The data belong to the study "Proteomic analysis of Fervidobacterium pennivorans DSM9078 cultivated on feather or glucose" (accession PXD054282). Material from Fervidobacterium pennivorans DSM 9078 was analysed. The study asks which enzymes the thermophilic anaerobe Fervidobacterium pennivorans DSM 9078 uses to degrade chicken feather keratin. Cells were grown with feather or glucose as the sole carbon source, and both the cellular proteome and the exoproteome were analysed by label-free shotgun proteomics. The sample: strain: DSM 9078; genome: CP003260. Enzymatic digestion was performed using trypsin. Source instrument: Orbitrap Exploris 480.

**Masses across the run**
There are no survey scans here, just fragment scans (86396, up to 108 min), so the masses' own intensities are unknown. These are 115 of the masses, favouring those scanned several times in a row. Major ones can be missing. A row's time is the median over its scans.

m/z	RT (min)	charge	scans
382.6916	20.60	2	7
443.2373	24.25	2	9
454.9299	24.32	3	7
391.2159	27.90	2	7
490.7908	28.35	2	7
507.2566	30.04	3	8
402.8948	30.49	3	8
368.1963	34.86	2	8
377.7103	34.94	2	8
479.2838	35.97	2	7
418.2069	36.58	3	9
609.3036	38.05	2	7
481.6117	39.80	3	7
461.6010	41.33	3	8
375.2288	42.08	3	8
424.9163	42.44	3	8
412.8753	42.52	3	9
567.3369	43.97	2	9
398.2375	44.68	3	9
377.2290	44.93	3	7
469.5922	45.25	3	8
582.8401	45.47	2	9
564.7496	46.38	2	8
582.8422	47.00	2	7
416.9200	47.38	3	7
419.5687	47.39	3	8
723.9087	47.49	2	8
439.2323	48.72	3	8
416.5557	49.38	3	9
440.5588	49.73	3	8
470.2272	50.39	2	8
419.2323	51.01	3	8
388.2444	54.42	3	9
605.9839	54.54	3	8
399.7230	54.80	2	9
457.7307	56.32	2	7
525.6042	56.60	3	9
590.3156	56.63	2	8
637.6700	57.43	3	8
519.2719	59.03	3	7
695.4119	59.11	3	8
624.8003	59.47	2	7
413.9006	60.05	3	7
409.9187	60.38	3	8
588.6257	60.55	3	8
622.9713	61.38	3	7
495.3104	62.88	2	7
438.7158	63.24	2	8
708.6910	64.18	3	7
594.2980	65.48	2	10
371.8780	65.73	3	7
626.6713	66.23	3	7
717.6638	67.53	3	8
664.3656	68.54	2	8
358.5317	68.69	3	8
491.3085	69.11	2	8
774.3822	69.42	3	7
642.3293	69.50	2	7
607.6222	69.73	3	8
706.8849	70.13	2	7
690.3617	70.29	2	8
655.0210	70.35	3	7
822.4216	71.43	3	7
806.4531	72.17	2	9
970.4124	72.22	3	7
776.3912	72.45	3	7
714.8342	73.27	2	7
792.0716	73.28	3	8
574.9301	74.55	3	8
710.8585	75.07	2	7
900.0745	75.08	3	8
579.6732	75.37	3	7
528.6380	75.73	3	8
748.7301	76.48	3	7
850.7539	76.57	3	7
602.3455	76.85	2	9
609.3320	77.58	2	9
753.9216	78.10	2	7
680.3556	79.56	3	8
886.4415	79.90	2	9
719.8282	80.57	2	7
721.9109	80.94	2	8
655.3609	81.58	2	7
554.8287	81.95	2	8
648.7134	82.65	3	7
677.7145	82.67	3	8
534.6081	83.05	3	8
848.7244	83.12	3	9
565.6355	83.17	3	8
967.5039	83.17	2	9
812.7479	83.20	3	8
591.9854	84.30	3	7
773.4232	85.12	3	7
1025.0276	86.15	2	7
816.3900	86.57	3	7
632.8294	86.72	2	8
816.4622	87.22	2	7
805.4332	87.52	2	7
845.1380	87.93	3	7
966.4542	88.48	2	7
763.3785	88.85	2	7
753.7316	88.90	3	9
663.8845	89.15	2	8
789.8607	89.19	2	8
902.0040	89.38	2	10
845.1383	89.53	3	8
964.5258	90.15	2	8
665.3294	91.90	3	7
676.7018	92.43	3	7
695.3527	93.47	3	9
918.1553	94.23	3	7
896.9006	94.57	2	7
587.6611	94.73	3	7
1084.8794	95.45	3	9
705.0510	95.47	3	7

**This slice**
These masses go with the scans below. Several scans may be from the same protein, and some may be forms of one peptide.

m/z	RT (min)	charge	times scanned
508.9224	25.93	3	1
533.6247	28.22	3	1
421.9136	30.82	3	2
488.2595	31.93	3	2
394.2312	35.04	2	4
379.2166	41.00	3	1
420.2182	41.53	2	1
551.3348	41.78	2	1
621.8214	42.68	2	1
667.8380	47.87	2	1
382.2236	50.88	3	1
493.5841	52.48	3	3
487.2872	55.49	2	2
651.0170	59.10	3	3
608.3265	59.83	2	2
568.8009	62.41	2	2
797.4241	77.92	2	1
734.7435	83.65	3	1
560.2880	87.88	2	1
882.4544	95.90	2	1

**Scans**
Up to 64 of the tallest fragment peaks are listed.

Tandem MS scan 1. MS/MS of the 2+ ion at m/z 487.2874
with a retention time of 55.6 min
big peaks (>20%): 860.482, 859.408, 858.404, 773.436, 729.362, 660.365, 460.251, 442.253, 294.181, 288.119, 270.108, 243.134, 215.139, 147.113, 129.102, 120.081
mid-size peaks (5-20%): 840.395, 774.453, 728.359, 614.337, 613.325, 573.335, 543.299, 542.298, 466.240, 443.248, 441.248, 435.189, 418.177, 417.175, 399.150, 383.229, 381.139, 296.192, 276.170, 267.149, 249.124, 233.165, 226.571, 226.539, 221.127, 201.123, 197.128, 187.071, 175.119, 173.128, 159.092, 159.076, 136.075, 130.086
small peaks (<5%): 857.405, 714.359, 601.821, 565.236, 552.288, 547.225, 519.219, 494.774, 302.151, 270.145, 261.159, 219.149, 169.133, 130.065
What each peak is: {"173.13": "a2", "175.12": "y1", "201.12": "b2", "383.23": "b4-H2O", "460.25": "y4", "573.34": "y5", "660.37": "y6", "860.48": "y8"}
Top candidate: ISLSIPSTR (very high, 99%)
From: Radical SAM family uncharacterized protein (Ferpe_1088, H9UCF0)
Probably mixed in: LEDATFFK (2+), giving y1 147.11, b2 243.13, y2 294.18, y3 441.25, y4 542.30, y6 728.36, y7 857.41

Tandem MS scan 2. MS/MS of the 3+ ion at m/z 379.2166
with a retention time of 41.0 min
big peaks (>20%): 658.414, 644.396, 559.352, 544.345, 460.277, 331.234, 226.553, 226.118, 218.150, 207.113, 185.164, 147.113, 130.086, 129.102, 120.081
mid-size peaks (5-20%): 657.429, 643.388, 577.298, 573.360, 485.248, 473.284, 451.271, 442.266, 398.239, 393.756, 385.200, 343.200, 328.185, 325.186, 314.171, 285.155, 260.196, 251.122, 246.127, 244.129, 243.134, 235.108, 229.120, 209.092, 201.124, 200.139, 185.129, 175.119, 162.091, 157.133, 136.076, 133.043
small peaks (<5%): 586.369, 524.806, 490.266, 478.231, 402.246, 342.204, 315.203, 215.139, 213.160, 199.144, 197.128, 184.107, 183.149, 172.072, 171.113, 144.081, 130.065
What each peak is: {"120.08": "F immonium", "129.10": "y1-H2O", "130.09": "y1-NH3", "147.11": "y1", "157.13": "IA-CO internal", "185.13": "IA internal", "199.14": "VV internal", "200.14": "y2-H2O", "201.12": "y2-NH3", "207.11": "a2", "215.14": "EI-CO internal", "218.15": "y2", "229.12": "VE internal", "235.11": "b2", "243.13": "EI internal", "244.13": "DK internal", "314.17": "EIA internal", "328.19": "VVE internal", "331.23": "y3", "342.20": "VEI internal", "343.20": "DKV internal", "393.76": "y7 2+", "442.27": "y4-H2O", "451.27": "y8 2+", "460.28": "y4", "478.23": "b4", "490.27": "FDKV internal", "524.81": "y9 2+", "577.30": "b5", "658.41": "y6"}
Top candidate: SFDKVVEIAK (very high, 99%)
From: Radical SAM family uncharacterized protein (Ferpe_1088, H9UCF0)

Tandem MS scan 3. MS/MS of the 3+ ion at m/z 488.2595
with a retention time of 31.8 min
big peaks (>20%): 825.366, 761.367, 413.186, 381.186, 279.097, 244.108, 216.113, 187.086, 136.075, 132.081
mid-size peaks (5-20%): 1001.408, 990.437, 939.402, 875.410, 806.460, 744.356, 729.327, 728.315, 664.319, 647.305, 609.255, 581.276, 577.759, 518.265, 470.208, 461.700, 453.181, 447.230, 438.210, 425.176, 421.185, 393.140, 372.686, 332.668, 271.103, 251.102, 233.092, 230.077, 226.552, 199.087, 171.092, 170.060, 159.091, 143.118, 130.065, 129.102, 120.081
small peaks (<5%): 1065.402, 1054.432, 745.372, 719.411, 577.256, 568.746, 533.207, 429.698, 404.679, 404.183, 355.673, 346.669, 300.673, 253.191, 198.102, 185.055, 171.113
What each peak is: {"120.08": "F immonium", "372.69": "y7 2+", "447.23": "y4", "518.27": "y5", "647.31": "y6", "719.41": "b7", "744.36": "y7"}
Top candidate: KTGLTFAPEAGSQR (low, 60%); else anything else (low, 40%)
From: Radical SAM family uncharacterized protein (Ferpe_1088, H9UCF0), if the peptide is right

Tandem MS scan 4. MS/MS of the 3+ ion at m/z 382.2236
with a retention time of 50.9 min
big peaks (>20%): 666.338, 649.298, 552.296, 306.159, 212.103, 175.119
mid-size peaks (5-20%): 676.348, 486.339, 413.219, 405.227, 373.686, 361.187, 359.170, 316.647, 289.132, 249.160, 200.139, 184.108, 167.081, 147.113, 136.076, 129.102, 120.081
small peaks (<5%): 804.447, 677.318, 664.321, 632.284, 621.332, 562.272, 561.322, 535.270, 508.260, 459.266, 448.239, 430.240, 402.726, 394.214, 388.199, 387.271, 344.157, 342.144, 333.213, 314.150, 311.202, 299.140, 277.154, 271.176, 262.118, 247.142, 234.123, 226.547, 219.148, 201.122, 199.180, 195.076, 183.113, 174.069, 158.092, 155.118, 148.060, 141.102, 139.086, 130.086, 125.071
What each peak is: {"129.10": "y1-H2O", "130.09": "y1-NH3", "147.11": "y1", "200.14": "a2", "333.21": "y3", "394.21": "y7-NH3 2+", "402.73": "y7 2+", "448.24": "y4", "459.27": "y8 2+", "561.32": "y5", "676.35": "y6", "804.45": "y7"}
Top candidate: NILKDLDSVK (high, 90%)
From: Radical SAM family uncharacterized protein (Ferpe_1088, H9UCF0)

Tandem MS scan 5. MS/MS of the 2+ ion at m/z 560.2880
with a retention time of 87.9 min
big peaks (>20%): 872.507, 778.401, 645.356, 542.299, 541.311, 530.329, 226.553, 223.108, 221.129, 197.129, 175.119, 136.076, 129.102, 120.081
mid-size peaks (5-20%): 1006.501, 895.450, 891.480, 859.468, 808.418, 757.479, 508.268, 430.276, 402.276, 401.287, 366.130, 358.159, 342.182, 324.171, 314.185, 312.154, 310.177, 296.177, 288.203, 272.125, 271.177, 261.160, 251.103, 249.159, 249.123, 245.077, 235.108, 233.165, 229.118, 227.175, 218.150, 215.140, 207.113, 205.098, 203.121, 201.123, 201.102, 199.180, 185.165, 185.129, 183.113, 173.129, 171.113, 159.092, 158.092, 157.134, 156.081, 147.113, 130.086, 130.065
What each peak is: {"136.08": "Y immonium", "158.09": "y1-NH3", "175.12": "y1", "197.13": "a2", "207.11": "b2-H2O", "271.18": "y2-NH3", "288.20": "y2", "312.15": "b3", "358.16": "DEI internal", "366.13": "SYD internal", "401.29": "y3", "530.33": "y4", "645.36": "y5", "808.42": "y6", "895.45": "y7"}
Top candidate: (pyro)-QISYDEILR (very high, 99%)
From: Radical SAM family uncharacterized protein (Ferpe_1088, H9UCF0)

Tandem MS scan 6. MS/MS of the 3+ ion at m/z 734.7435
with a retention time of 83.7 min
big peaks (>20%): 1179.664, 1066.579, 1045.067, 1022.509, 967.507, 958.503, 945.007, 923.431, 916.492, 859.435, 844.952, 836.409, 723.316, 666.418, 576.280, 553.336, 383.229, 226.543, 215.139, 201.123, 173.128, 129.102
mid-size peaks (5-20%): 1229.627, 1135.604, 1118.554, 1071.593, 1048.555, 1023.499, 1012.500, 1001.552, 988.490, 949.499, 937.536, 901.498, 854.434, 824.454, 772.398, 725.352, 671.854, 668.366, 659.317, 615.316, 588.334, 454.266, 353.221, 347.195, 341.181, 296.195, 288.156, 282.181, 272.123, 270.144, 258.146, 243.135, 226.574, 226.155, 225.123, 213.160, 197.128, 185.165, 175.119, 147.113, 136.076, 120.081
What each peak is: {"120.08": "F immonium", "129.10": "y1-H2O", "147.11": "y1", "173.13": "a2", "201.12": "b2", "258.15": "y2-H2O", "270.14": "SLS-H2O internal", "288.16": "SLS internal", "296.20": "b3-H2O", "347.20": "y3", "383.23": "b4-H2O", "588.33": "y5", "844.95": "y15 2+", "901.50": "y16 2+", "945.01": "y17 2+", "1001.55": "y18 2+", "1045.07": "y19 2+"}
Top candidate: ISLSIPSTRVDAFNIQLAEK (high, 90%)
From: Radical SAM family uncharacterized protein (Ferpe_1088, H9UCF0)
Probably mixed in: EIGVDPKDIVLVSIM(ox)PC(cam)TAK (3+), giving b2 243.14, y5 576.28, y6 723.32, y8 923.43, b9 967.51, b10 1066.58, b11 1179.66

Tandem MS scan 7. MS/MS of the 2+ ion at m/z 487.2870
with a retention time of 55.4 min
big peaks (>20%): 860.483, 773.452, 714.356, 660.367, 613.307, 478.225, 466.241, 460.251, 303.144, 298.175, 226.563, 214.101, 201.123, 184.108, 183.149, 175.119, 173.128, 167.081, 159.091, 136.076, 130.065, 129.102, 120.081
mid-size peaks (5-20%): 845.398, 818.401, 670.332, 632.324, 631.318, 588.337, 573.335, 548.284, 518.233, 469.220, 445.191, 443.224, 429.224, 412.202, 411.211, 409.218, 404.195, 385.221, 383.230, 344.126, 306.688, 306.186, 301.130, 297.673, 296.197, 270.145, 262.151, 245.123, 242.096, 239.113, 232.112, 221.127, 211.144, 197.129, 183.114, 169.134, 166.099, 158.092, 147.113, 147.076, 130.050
Same precursor as scan 1 and at about the same time. Recurring here: that scan's b2, y1, y4, y5, y6 and y8.
What each peak is: {"158.09": "y1-NH3", "173.13": "a2", "175.12": "y1", "183.11": "b2-H2O", "201.12": "b2", "296.20": "b3-H2O", "298.18": "SIP internal", "383.23": "b4-H2O", "443.22": "y4-NH3", "460.25": "y4", "573.34": "y5", "660.37": "y6", "773.45": "y7", "860.48": "y8"}
Top candidate: ISLSIPSTR (very high, 99%)
From: Radical SAM family uncharacterized protein (Ferpe_1088, H9UCF0)

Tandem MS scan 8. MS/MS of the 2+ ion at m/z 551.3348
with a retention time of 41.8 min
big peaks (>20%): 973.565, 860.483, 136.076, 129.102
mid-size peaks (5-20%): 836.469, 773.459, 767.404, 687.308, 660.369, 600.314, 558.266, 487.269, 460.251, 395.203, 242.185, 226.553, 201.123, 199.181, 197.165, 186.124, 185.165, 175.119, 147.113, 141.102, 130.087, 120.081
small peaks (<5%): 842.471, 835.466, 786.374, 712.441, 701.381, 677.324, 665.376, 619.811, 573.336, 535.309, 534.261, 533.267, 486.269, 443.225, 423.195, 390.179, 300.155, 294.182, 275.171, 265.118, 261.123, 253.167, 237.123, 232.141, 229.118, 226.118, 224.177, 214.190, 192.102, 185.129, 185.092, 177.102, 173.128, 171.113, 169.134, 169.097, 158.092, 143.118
Relative to scan 1, the neutral mass is about 128.09 Da heavier. Recurring here: that scan's y1, y4, y5, y6 and y8.
What each peak is: {"158.09": "y1-NH3", "175.12": "y1", "214.19": "a2", "224.18": "b2-H2O", "242.19": "b2", "443.23": "y4-NH3", "460.25": "y4", "573.34": "y5", "660.37": "y6", "773.46": "y7", "842.47": "y8-H2O", "860.48": "y8", "973.57": "y9"}
Top candidate: KISLSIPSTR (very high, 99%)
From: Radical SAM family uncharacterized protein (Ferpe_1088, H9UCF0)

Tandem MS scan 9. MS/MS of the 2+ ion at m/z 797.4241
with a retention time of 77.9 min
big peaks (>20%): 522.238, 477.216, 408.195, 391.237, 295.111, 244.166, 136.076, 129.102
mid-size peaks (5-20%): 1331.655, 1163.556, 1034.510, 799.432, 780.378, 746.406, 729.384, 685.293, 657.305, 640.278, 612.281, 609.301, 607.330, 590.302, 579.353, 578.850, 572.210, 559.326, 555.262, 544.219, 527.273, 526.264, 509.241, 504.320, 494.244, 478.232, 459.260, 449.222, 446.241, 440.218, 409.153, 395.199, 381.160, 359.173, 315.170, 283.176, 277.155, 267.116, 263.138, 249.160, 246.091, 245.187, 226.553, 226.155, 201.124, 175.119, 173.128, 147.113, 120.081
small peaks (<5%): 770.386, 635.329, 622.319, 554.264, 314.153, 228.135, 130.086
What each peak is: {"136.08": "Y immonium", "245.19": "y2", "509.24": "b9-NH3 2+", "1034.51": "b9", "1163.56": "b10", "1331.66": "b12-H2O"}
Top candidate: KLIENTGYDEVSLL (low, 60%); else anything else (low, 40%)
From: Radical SAM family uncharacterized protein (Ferpe_1088, H9UCF0), if the peptide is right

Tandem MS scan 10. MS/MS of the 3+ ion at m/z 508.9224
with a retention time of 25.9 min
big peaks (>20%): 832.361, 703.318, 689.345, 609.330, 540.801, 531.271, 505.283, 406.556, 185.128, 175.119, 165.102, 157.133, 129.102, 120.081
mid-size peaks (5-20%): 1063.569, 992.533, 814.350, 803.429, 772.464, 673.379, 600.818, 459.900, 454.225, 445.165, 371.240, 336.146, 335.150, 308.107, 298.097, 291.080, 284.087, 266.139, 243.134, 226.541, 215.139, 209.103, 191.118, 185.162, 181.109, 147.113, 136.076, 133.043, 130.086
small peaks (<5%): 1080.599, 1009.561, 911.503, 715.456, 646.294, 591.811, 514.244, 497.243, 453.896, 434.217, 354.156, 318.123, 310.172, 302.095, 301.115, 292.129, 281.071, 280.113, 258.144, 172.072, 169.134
What each peak is: {"120.08": "F immonium", "133.04": "C(cam) immonium", "136.08": "Y immonium", "175.12": "y1", "280.11": "a2", "292.13": "AGY internal", "308.11": "b2", "371.24": "y3", "406.56": "y10 3+", "445.17": "b3", "459.90": "y11 3+", "505.28": "y8 2+", "540.80": "y9 2+", "600.82": "y10-NH3 2+", "609.33": "y10 2+", "673.38": "y5-NH3", "689.35": "y11 2+", "992.53": "y8-NH3", "1009.56": "y8", "1063.57": "y9-NH3", "1080.60": "y9"}
Top candidate: FC(cam)HAGYVYRPVR (very high, 99%)
From: Radical SAM family uncharacterized protein (Ferpe_1088, H9UCF0)
Probably mixed in: ALEGDPVC(cam)R (2+), giving b2 185.13, y2 335.15, y3 434.22, y4 531.27, y5 646.29, y6 703.32, y7 832.36

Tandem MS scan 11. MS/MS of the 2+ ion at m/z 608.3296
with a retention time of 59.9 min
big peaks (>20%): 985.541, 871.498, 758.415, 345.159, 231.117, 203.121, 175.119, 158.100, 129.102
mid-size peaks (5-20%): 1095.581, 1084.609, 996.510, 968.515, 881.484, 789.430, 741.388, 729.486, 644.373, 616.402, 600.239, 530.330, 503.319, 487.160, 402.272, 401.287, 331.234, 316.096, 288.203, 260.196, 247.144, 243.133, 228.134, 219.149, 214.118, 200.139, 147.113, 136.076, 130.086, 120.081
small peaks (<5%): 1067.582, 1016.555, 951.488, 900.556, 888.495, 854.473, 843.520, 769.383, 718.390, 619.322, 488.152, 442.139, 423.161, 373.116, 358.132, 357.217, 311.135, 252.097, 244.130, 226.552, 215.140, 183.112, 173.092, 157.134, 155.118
What each peak is: {"175.12": "y1", "200.14": "NL-CO internal", "203.12": "a2", "214.12": "VN internal", "215.14": "EI-CO internal", "228.13": "NL internal", "231.12": "b2", "243.13": "EI internal", "288.20": "y2", "345.16": "b3", "401.29": "y3", "530.33": "y4", "644.37": "y5", "741.39": "y6-NH3", "758.42": "y6", "854.47": "y7-NH3", "871.50": "y7", "968.52": "y8-NH3", "985.54": "y8", "1067.58": "y9-NH3", "1084.61": "y9"}
Top candidate: MVNLNNEILR (very high, 99%)
From: Radical SAM family uncharacterized protein (Ferpe_1088, H9UCF0)

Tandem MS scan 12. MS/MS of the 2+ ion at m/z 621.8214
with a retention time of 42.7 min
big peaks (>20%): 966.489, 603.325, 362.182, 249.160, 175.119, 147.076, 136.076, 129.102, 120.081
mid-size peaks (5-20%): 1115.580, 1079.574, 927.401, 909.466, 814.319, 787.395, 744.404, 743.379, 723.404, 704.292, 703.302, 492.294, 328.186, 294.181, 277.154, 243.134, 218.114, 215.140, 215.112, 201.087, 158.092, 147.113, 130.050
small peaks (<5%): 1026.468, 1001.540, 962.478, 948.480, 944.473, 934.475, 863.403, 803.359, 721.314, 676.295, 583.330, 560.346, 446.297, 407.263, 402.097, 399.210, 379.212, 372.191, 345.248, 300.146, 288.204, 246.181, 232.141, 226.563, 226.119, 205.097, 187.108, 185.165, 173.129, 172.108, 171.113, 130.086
What each peak is: {"129.10": "y1-H2O", "130.09": "y1-NH3", "136.08": "Y immonium", "147.11": "y1", "171.11": "IG internal", "246.18": "y2", "249.16": "a2", "277.15": "b2", "345.25": "y3", "446.30": "y4", "560.35": "y5", "723.40": "y6", "909.47": "y8", "948.48": "y9-H2O", "966.49": "y9", "1079.57": "y10"}
Top candidate: YIGGEYNTVVK (very high, 99%)
From: Radical SAM family uncharacterized protein (Ferpe_1088, H9UCF0)

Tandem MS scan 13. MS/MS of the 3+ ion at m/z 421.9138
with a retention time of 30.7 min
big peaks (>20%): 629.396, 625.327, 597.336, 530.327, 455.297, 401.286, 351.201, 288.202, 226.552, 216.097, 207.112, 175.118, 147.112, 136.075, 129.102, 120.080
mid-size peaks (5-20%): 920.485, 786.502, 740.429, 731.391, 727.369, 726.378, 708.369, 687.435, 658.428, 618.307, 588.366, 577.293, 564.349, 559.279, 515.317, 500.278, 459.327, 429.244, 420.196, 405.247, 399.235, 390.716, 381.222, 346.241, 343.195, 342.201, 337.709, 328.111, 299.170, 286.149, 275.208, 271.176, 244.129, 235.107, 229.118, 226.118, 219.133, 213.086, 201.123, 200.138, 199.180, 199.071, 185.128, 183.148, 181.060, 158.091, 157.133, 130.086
Relative to scan 2, the neutral mass is about 128.09 Da heavier. The peaks in common include that scan's b2, b5 and y1. Moved by the same mass, divided by the ion's charge: scan 2's y2 to 346.24 (y3 here), y3 to 459.33 (y4 here), y4 to 588.37 (y5 here), y6 to 786.50 (y7 here), y8 2+ to 515.32 (y9 2+ here).
What each peak is: {"120.08": "F immonium", "129.10": "y1-H2O", "130.09": "y1-NH3", "147.11": "y1", "207.11": "a2", "235.11": "b2", "275.21": "y2", "342.20": "VEI internal", "343.20": "DKV internal", "346.24": "y3", "459.33": "y4", "515.32": "y9 2+", "559.28": "b5-H2O", "577.29": "b5", "588.37": "y5", "687.44": "y6", "786.50": "y7"}
Top candidate: SFDKVVEIAKK (very high, 99%)
From: Radical SAM family uncharacterized protein (Ferpe_1088, H9UCF0)

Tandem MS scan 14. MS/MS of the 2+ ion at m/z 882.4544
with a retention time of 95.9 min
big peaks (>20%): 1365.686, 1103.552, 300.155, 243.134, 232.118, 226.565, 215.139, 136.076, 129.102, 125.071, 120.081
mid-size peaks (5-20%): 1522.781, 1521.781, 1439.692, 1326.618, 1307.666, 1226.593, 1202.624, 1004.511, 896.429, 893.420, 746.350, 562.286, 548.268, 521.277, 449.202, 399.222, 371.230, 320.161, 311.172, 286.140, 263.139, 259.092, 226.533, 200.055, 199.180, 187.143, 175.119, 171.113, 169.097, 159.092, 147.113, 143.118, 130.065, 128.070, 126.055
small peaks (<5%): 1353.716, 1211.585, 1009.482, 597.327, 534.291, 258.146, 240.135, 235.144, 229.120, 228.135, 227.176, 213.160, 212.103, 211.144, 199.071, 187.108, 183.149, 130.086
What each peak is: {"120.08": "F immonium", "136.08": "Y immonium", "175.12": "y1", "183.15": "PI-CO internal", "211.14": "PI internal", "215.14": "a2", "235.14": "VY-CO internal", "243.13": "b2", "263.14": "VY internal", "286.14": "EGV internal", "300.16": "b3", "320.16": "GVY internal", "371.23": "a4", "399.22": "b4", "449.20": "EGVY internal", "521.28": "PIFY internal", "534.29": "a5", "562.29": "b5", "746.35": "y6", "893.42": "y7", "1103.55": "y9", "1202.62": "y10", "1365.69": "y11", "1521.78": "y13", "1522.78": "y13 isotope"}
Top candidate: IEGVYVPIFYSYTGR (very high, 99%)
From: Radical SAM family uncharacterized protein (Ferpe_1088, H9UCF0)

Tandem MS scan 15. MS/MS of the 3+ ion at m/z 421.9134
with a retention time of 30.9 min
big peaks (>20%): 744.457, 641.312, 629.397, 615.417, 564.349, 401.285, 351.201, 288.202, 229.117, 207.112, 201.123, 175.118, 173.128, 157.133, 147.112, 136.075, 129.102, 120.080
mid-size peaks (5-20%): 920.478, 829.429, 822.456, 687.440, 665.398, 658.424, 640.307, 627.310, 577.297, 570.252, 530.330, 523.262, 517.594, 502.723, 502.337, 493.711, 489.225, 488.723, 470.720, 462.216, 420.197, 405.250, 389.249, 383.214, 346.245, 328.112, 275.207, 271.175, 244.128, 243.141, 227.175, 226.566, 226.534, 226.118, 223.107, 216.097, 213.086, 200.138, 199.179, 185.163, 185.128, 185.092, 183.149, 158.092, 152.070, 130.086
Same precursor as scan 13 and at about the same time. The peaks in common include that scan's b5, y1, y2, y3 and y6.
What each peak is: {"120.08": "F immonium", "129.10": "y1-H2O", "130.09": "y1-NH3", "147.11": "y1", "207.11": "a2", "275.21": "y2", "346.25": "y3", "577.30": "b5", "687.44": "y6"}
Top candidate: SFDKVVEIAKK (high, 90%)
From: Radical SAM family uncharacterized protein (Ferpe_1088, H9UCF0)

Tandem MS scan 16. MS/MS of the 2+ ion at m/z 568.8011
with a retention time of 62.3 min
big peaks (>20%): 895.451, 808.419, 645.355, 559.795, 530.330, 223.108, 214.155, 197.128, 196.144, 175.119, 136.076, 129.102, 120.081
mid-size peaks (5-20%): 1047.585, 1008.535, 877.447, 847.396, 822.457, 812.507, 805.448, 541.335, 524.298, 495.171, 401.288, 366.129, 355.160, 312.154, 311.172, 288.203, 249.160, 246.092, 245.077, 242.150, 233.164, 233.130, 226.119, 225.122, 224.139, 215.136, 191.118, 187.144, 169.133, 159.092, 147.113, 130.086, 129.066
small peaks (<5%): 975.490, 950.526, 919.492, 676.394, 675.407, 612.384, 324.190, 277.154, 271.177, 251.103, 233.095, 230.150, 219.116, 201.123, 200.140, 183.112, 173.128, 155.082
Relative to scan 5, this peptide measures about 17.03 Da heavier. Shared peaks include scan 5's y1, y2, y3, y4, y5, y6 and y7.
What each peak is: {"136.08": "Y immonium", "173.13": "IS-CO internal", "175.12": "y1", "183.11": "IS-H2O internal", "201.12": "IS internal", "214.16": "a2", "223.11": "SY-CO internal", "224.14": "b2-H2O", "225.12": "b2-NH3", "242.15": "b2", "245.08": "DE internal", "251.10": "SY internal", "271.18": "y2-NH3", "288.20": "y2", "311.17": "b3-H2O", "312.15": "b3-NH3", "366.13": "SYD internal", "401.29": "y3", "495.17": "SYDE internal", "530.33": "y4", "559.80": "p-H2O 2+", "645.36": "y5", "808.42": "y6", "877.45": "y7-H2O", "895.45": "y7", "1008.54": "y8"}
Top candidate: QISYDEILR (very high, 99%)
From: Radical SAM family uncharacterized protein (Ferpe_1088, H9UCF0)

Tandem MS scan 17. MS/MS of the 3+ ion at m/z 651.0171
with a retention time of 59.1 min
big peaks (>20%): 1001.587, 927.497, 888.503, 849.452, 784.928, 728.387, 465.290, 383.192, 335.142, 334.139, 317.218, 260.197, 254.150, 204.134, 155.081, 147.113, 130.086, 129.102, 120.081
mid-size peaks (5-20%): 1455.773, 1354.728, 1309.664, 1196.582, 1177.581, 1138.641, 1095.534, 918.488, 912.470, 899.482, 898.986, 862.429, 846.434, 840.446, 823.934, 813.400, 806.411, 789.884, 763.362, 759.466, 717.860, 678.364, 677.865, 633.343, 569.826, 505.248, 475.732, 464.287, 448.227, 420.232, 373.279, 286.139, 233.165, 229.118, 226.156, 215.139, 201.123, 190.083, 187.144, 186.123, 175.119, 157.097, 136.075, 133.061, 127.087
What each peak is: no ion series assigned
Top candidate: no reliable match

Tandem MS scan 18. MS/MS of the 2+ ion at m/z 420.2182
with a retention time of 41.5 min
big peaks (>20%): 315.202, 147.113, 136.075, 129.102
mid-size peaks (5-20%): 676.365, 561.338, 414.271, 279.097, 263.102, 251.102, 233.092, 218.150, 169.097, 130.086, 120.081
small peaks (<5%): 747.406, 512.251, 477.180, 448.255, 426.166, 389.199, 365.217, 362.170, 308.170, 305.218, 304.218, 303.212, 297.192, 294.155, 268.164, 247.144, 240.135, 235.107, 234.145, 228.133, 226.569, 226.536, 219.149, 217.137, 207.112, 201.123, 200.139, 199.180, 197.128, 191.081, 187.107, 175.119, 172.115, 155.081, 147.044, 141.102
What each peak is: {"120.08": "F immonium", "129.10": "y1-H2O", "130.09": "y1-NH3", "136.08": "Y immonium", "141.10": "PA-CO internal", "147.11": "y1", "169.10": "PA internal", "197.13": "VP internal", "200.14": "y2-H2O", "201.12": "y2-NH3", "218.15": "y2", "219.15": "FV-CO internal", "235.11": "DF-CO internal", "247.14": "FV internal", "251.10": "a2", "263.10": "DF internal", "268.16": "VPA internal", "279.10": "b2", "297.19": "y3-H2O", "315.20": "y3", "362.17": "DFV internal", "414.27": "y4", "426.17": "b3", "561.34": "y5", "676.37": "y6"}
Top candidate: YDFVPAK (very high, 99%)
From: Radical SAM family uncharacterized protein (Ferpe_1088, H9UCF0)

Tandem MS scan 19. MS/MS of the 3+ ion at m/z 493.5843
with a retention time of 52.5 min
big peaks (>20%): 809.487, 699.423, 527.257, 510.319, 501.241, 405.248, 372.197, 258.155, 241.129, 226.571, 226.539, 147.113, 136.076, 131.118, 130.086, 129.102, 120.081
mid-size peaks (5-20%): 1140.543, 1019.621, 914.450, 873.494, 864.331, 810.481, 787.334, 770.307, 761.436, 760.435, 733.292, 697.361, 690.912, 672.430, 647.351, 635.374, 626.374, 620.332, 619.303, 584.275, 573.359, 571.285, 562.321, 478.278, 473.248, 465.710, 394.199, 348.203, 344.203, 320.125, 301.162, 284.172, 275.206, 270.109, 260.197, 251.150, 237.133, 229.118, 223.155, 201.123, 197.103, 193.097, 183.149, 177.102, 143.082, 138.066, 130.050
What each peak is: {"129.10": "y1-H2O", "130.09": "y1-NH3", "136.08": "Y immonium", "147.11": "y1", "275.21": "y2", "619.30": "y10 2+", "620.33": "y5", "914.45": "y7", "1140.54": "y9"}
Top candidate: LQPPEYMDMVKK (very high, 99%)
From: Radical SAM family uncharacterized protein (Ferpe_1088, H9UCF0)

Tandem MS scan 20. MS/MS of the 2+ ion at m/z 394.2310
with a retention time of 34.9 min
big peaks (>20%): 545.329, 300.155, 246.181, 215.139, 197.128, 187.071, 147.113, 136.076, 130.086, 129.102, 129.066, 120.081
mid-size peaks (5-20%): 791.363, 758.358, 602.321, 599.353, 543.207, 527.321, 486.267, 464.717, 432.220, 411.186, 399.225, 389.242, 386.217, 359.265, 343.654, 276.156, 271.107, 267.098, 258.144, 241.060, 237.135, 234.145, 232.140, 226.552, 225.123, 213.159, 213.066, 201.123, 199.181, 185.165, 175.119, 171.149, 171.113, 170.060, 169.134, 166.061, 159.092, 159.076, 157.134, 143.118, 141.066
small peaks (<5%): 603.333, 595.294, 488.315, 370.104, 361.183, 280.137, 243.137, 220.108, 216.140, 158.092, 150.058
What each peak is: {"129.10": "y1-H2O", "130.09": "y1-NH3", "147.11": "y1", "215.14": "a2", "216.14": "a2 isotope", "225.12": "b2-H2O", "246.18": "y2", "300.16": "b3", "359.27": "y3", "399.23": "GELV internal", "411.19": "b4-H2O", "527.32": "y5-H2O", "545.33": "y5"}
Top candidate: EIGELVK (high, 85%); else anything else (very low, 15%)
From: Radical SAM family uncharacterized protein (Ferpe_1088, H9UCF0)

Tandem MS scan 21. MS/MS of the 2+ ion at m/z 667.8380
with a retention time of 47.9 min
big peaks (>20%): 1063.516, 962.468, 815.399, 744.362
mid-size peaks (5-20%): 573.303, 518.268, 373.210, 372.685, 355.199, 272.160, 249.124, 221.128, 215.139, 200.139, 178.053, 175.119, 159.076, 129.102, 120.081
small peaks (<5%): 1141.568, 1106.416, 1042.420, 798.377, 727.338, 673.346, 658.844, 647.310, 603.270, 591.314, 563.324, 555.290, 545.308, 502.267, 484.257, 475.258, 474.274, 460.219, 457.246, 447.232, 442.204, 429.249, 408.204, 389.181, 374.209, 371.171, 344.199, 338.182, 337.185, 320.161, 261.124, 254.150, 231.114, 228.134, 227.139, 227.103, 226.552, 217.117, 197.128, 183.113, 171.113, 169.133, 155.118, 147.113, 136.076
What each peak is: {"120.08": "F immonium", "159.08": "b2", "171.11": "GL internal", "175.12": "y1", "197.13": "LT-H2O internal", "215.14": "LT internal", "221.13": "TF-CO internal", "227.10": "PE internal", "231.11": "TF-H2O internal", "249.12": "TF internal", "254.15": "b3-H2O", "272.16": "b3", "320.16": "TFA internal", "355.20": "b4-H2O", "372.69": "y7 2+", "373.21": "b4", "408.20": "y8 2+", "447.23": "y4", "502.27": "b5-H2O", "518.27": "y5", "573.30": "b6-H2O", "591.31": "b6", "647.31": "y6", "727.34": "y7-NH3", "744.36": "y7", "798.38": "y8-NH3", "815.40": "y8", "962.47": "y9", "1063.52": "y10"}
Top candidate: TGLTFAPEAGSQR (very high, 99%)
From: Radical SAM family uncharacterized protein (Ferpe_1088, H9UCF0)

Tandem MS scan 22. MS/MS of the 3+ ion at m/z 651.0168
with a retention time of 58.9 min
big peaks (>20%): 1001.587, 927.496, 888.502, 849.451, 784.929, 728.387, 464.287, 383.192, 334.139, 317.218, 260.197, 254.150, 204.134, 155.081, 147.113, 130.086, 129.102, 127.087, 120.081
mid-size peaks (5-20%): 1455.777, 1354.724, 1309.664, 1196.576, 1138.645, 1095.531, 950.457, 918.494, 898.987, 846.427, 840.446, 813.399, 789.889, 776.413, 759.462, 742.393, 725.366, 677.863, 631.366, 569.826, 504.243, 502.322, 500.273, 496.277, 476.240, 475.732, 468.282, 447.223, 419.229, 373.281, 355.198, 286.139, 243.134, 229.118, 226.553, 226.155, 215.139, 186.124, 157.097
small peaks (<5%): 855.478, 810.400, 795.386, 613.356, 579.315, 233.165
What each peak is: {"129.10": "y1-H2O", "130.09": "y1-NH3", "147.11": "y1", "260.20": "y2", "373.28": "y3", "502.32": "y4", "579.32": "b10 2+", "613.36": "y5-H2O", "631.37": "y5", "725.37": "b12 2+", "776.41": "y6-H2O", "789.89": "b13 2+", "846.43": "b14 2+"}
Top candidate: MRDAINKQISYEEILK (high, 85%); else anything else (very low, 15%)
From: a variant or close relative of Radical SAM family uncharacterized protein (Ferpe_1088, H9UCF0)

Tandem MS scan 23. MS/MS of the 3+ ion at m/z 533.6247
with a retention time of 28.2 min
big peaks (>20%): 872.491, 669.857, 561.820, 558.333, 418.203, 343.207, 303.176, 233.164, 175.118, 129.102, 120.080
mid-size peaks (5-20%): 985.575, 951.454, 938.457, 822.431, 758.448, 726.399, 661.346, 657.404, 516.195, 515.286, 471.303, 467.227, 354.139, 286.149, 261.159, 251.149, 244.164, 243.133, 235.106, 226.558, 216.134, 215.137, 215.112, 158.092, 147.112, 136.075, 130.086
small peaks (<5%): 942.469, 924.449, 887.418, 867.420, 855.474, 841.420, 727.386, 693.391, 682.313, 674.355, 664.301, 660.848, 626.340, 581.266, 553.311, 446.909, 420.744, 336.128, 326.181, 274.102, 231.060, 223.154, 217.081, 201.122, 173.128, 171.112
What each peak is: {"120.08": "F immonium", "158.09": "y1-NH3", "173.13": "LS-CO internal", "175.12": "y1", "201.12": "LS internal", "216.13": "SK internal", "217.08": "SE internal", "223.15": "HL-CO internal", "233.16": "a2", "251.15": "HL internal", "261.16": "b2", "326.18": "y3-NH3", "336.13": "SEH-H2O internal", "343.21": "y3", "354.14": "SEH internal", "446.91": "y12 3+", "471.30": "y4", "553.31": "y10-NH3 2+", "558.33": "y5", "561.82": "y10 2+", "626.34": "y11 2+", "657.40": "y6", "660.85": "y12-H2O 2+", "661.35": "y12-NH3 2+", "669.86": "y12 2+", "726.40": "y13 2+", "758.45": "y7", "841.42": "b7", "872.49": "y8", "924.45": "b8-H2O", "942.47": "b8", "985.58": "y9"}
Top candidate: FLSEHLNTVSKPAR (very high, 99%)
From: Radical SAM family uncharacterized protein (Ferpe_1088, H9UCF0)

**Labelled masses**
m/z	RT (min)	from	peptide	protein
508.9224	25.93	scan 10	FC(cam)HAGYVYRPVR	Radical SAM family uncharacterized protein (H9UCF0)
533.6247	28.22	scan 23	FLSEHLNTVSKPAR	Radical SAM family uncharacterized protein (H9UCF0)
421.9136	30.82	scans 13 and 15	SFDKVVEIAKK	Radical SAM family uncharacterized protein (H9UCF0)
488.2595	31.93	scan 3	KTGLTFAPEAGSQR (uncertain)	Radical SAM family uncharacterized protein (H9UCF0), if the peptide is right
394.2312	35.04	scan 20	EIGELVK	Radical SAM family uncharacterized protein (H9UCF0)
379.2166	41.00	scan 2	SFDKVVEIAK	Radical SAM family uncharacterized protein (H9UCF0)
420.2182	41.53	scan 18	YDFVPAK	Radical SAM family uncharacterized protein (H9UCF0)
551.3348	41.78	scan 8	KISLSIPSTR	Radical SAM family uncharacterized protein (H9UCF0)
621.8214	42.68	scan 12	YIGGEYNTVVK	Radical SAM family uncharacterized protein (H9UCF0)
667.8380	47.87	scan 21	TGLTFAPEAGSQR	Radical SAM family uncharacterized protein (H9UCF0)
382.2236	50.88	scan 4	NILKDLDSVK	Radical SAM family uncharacterized protein (H9UCF0)
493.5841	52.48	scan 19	LQPPEYMDMVKK	Radical SAM family uncharacterized protein (H9UCF0)
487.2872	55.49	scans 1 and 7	ISLSIPSTR	Radical SAM family uncharacterized protein (H9UCF0)
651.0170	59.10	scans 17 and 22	MRDAINKQISYEEILK	a variant or close relative of Radical SAM family uncharacterized protein (H9UCF0)
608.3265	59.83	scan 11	MVNLNNEILR	Radical SAM family uncharacterized protein (H9UCF0)
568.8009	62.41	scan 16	QISYDEILR	Radical SAM family uncharacterized protein (H9UCF0)
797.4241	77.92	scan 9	KLIENTGYDEVSLL (uncertain)	Radical SAM family uncharacterized protein (H9UCF0), if the peptide is right
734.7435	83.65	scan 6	ISLSIPSTRVDAFNIQLAEK	Radical SAM family uncharacterized protein (H9UCF0)
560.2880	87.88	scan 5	(pyro)-QISYDEILR	Radical SAM family uncharacterized protein (H9UCF0)
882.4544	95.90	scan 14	IEGVYVPIFYSYTGR	Radical SAM family uncharacterized protein (H9UCF0)

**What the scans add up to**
- Scans 1, 2, 4, 5, 6, 7, 8, 10, 11, 12, 13, 14, 15, 16, 18, 19, 20, 21, 22 and 23: 17 peptides of Radical SAM family uncharacterized protein (Ferpe_1088, H9UCF0) or of its close relatives. Scans 3 and 9 may belong here too.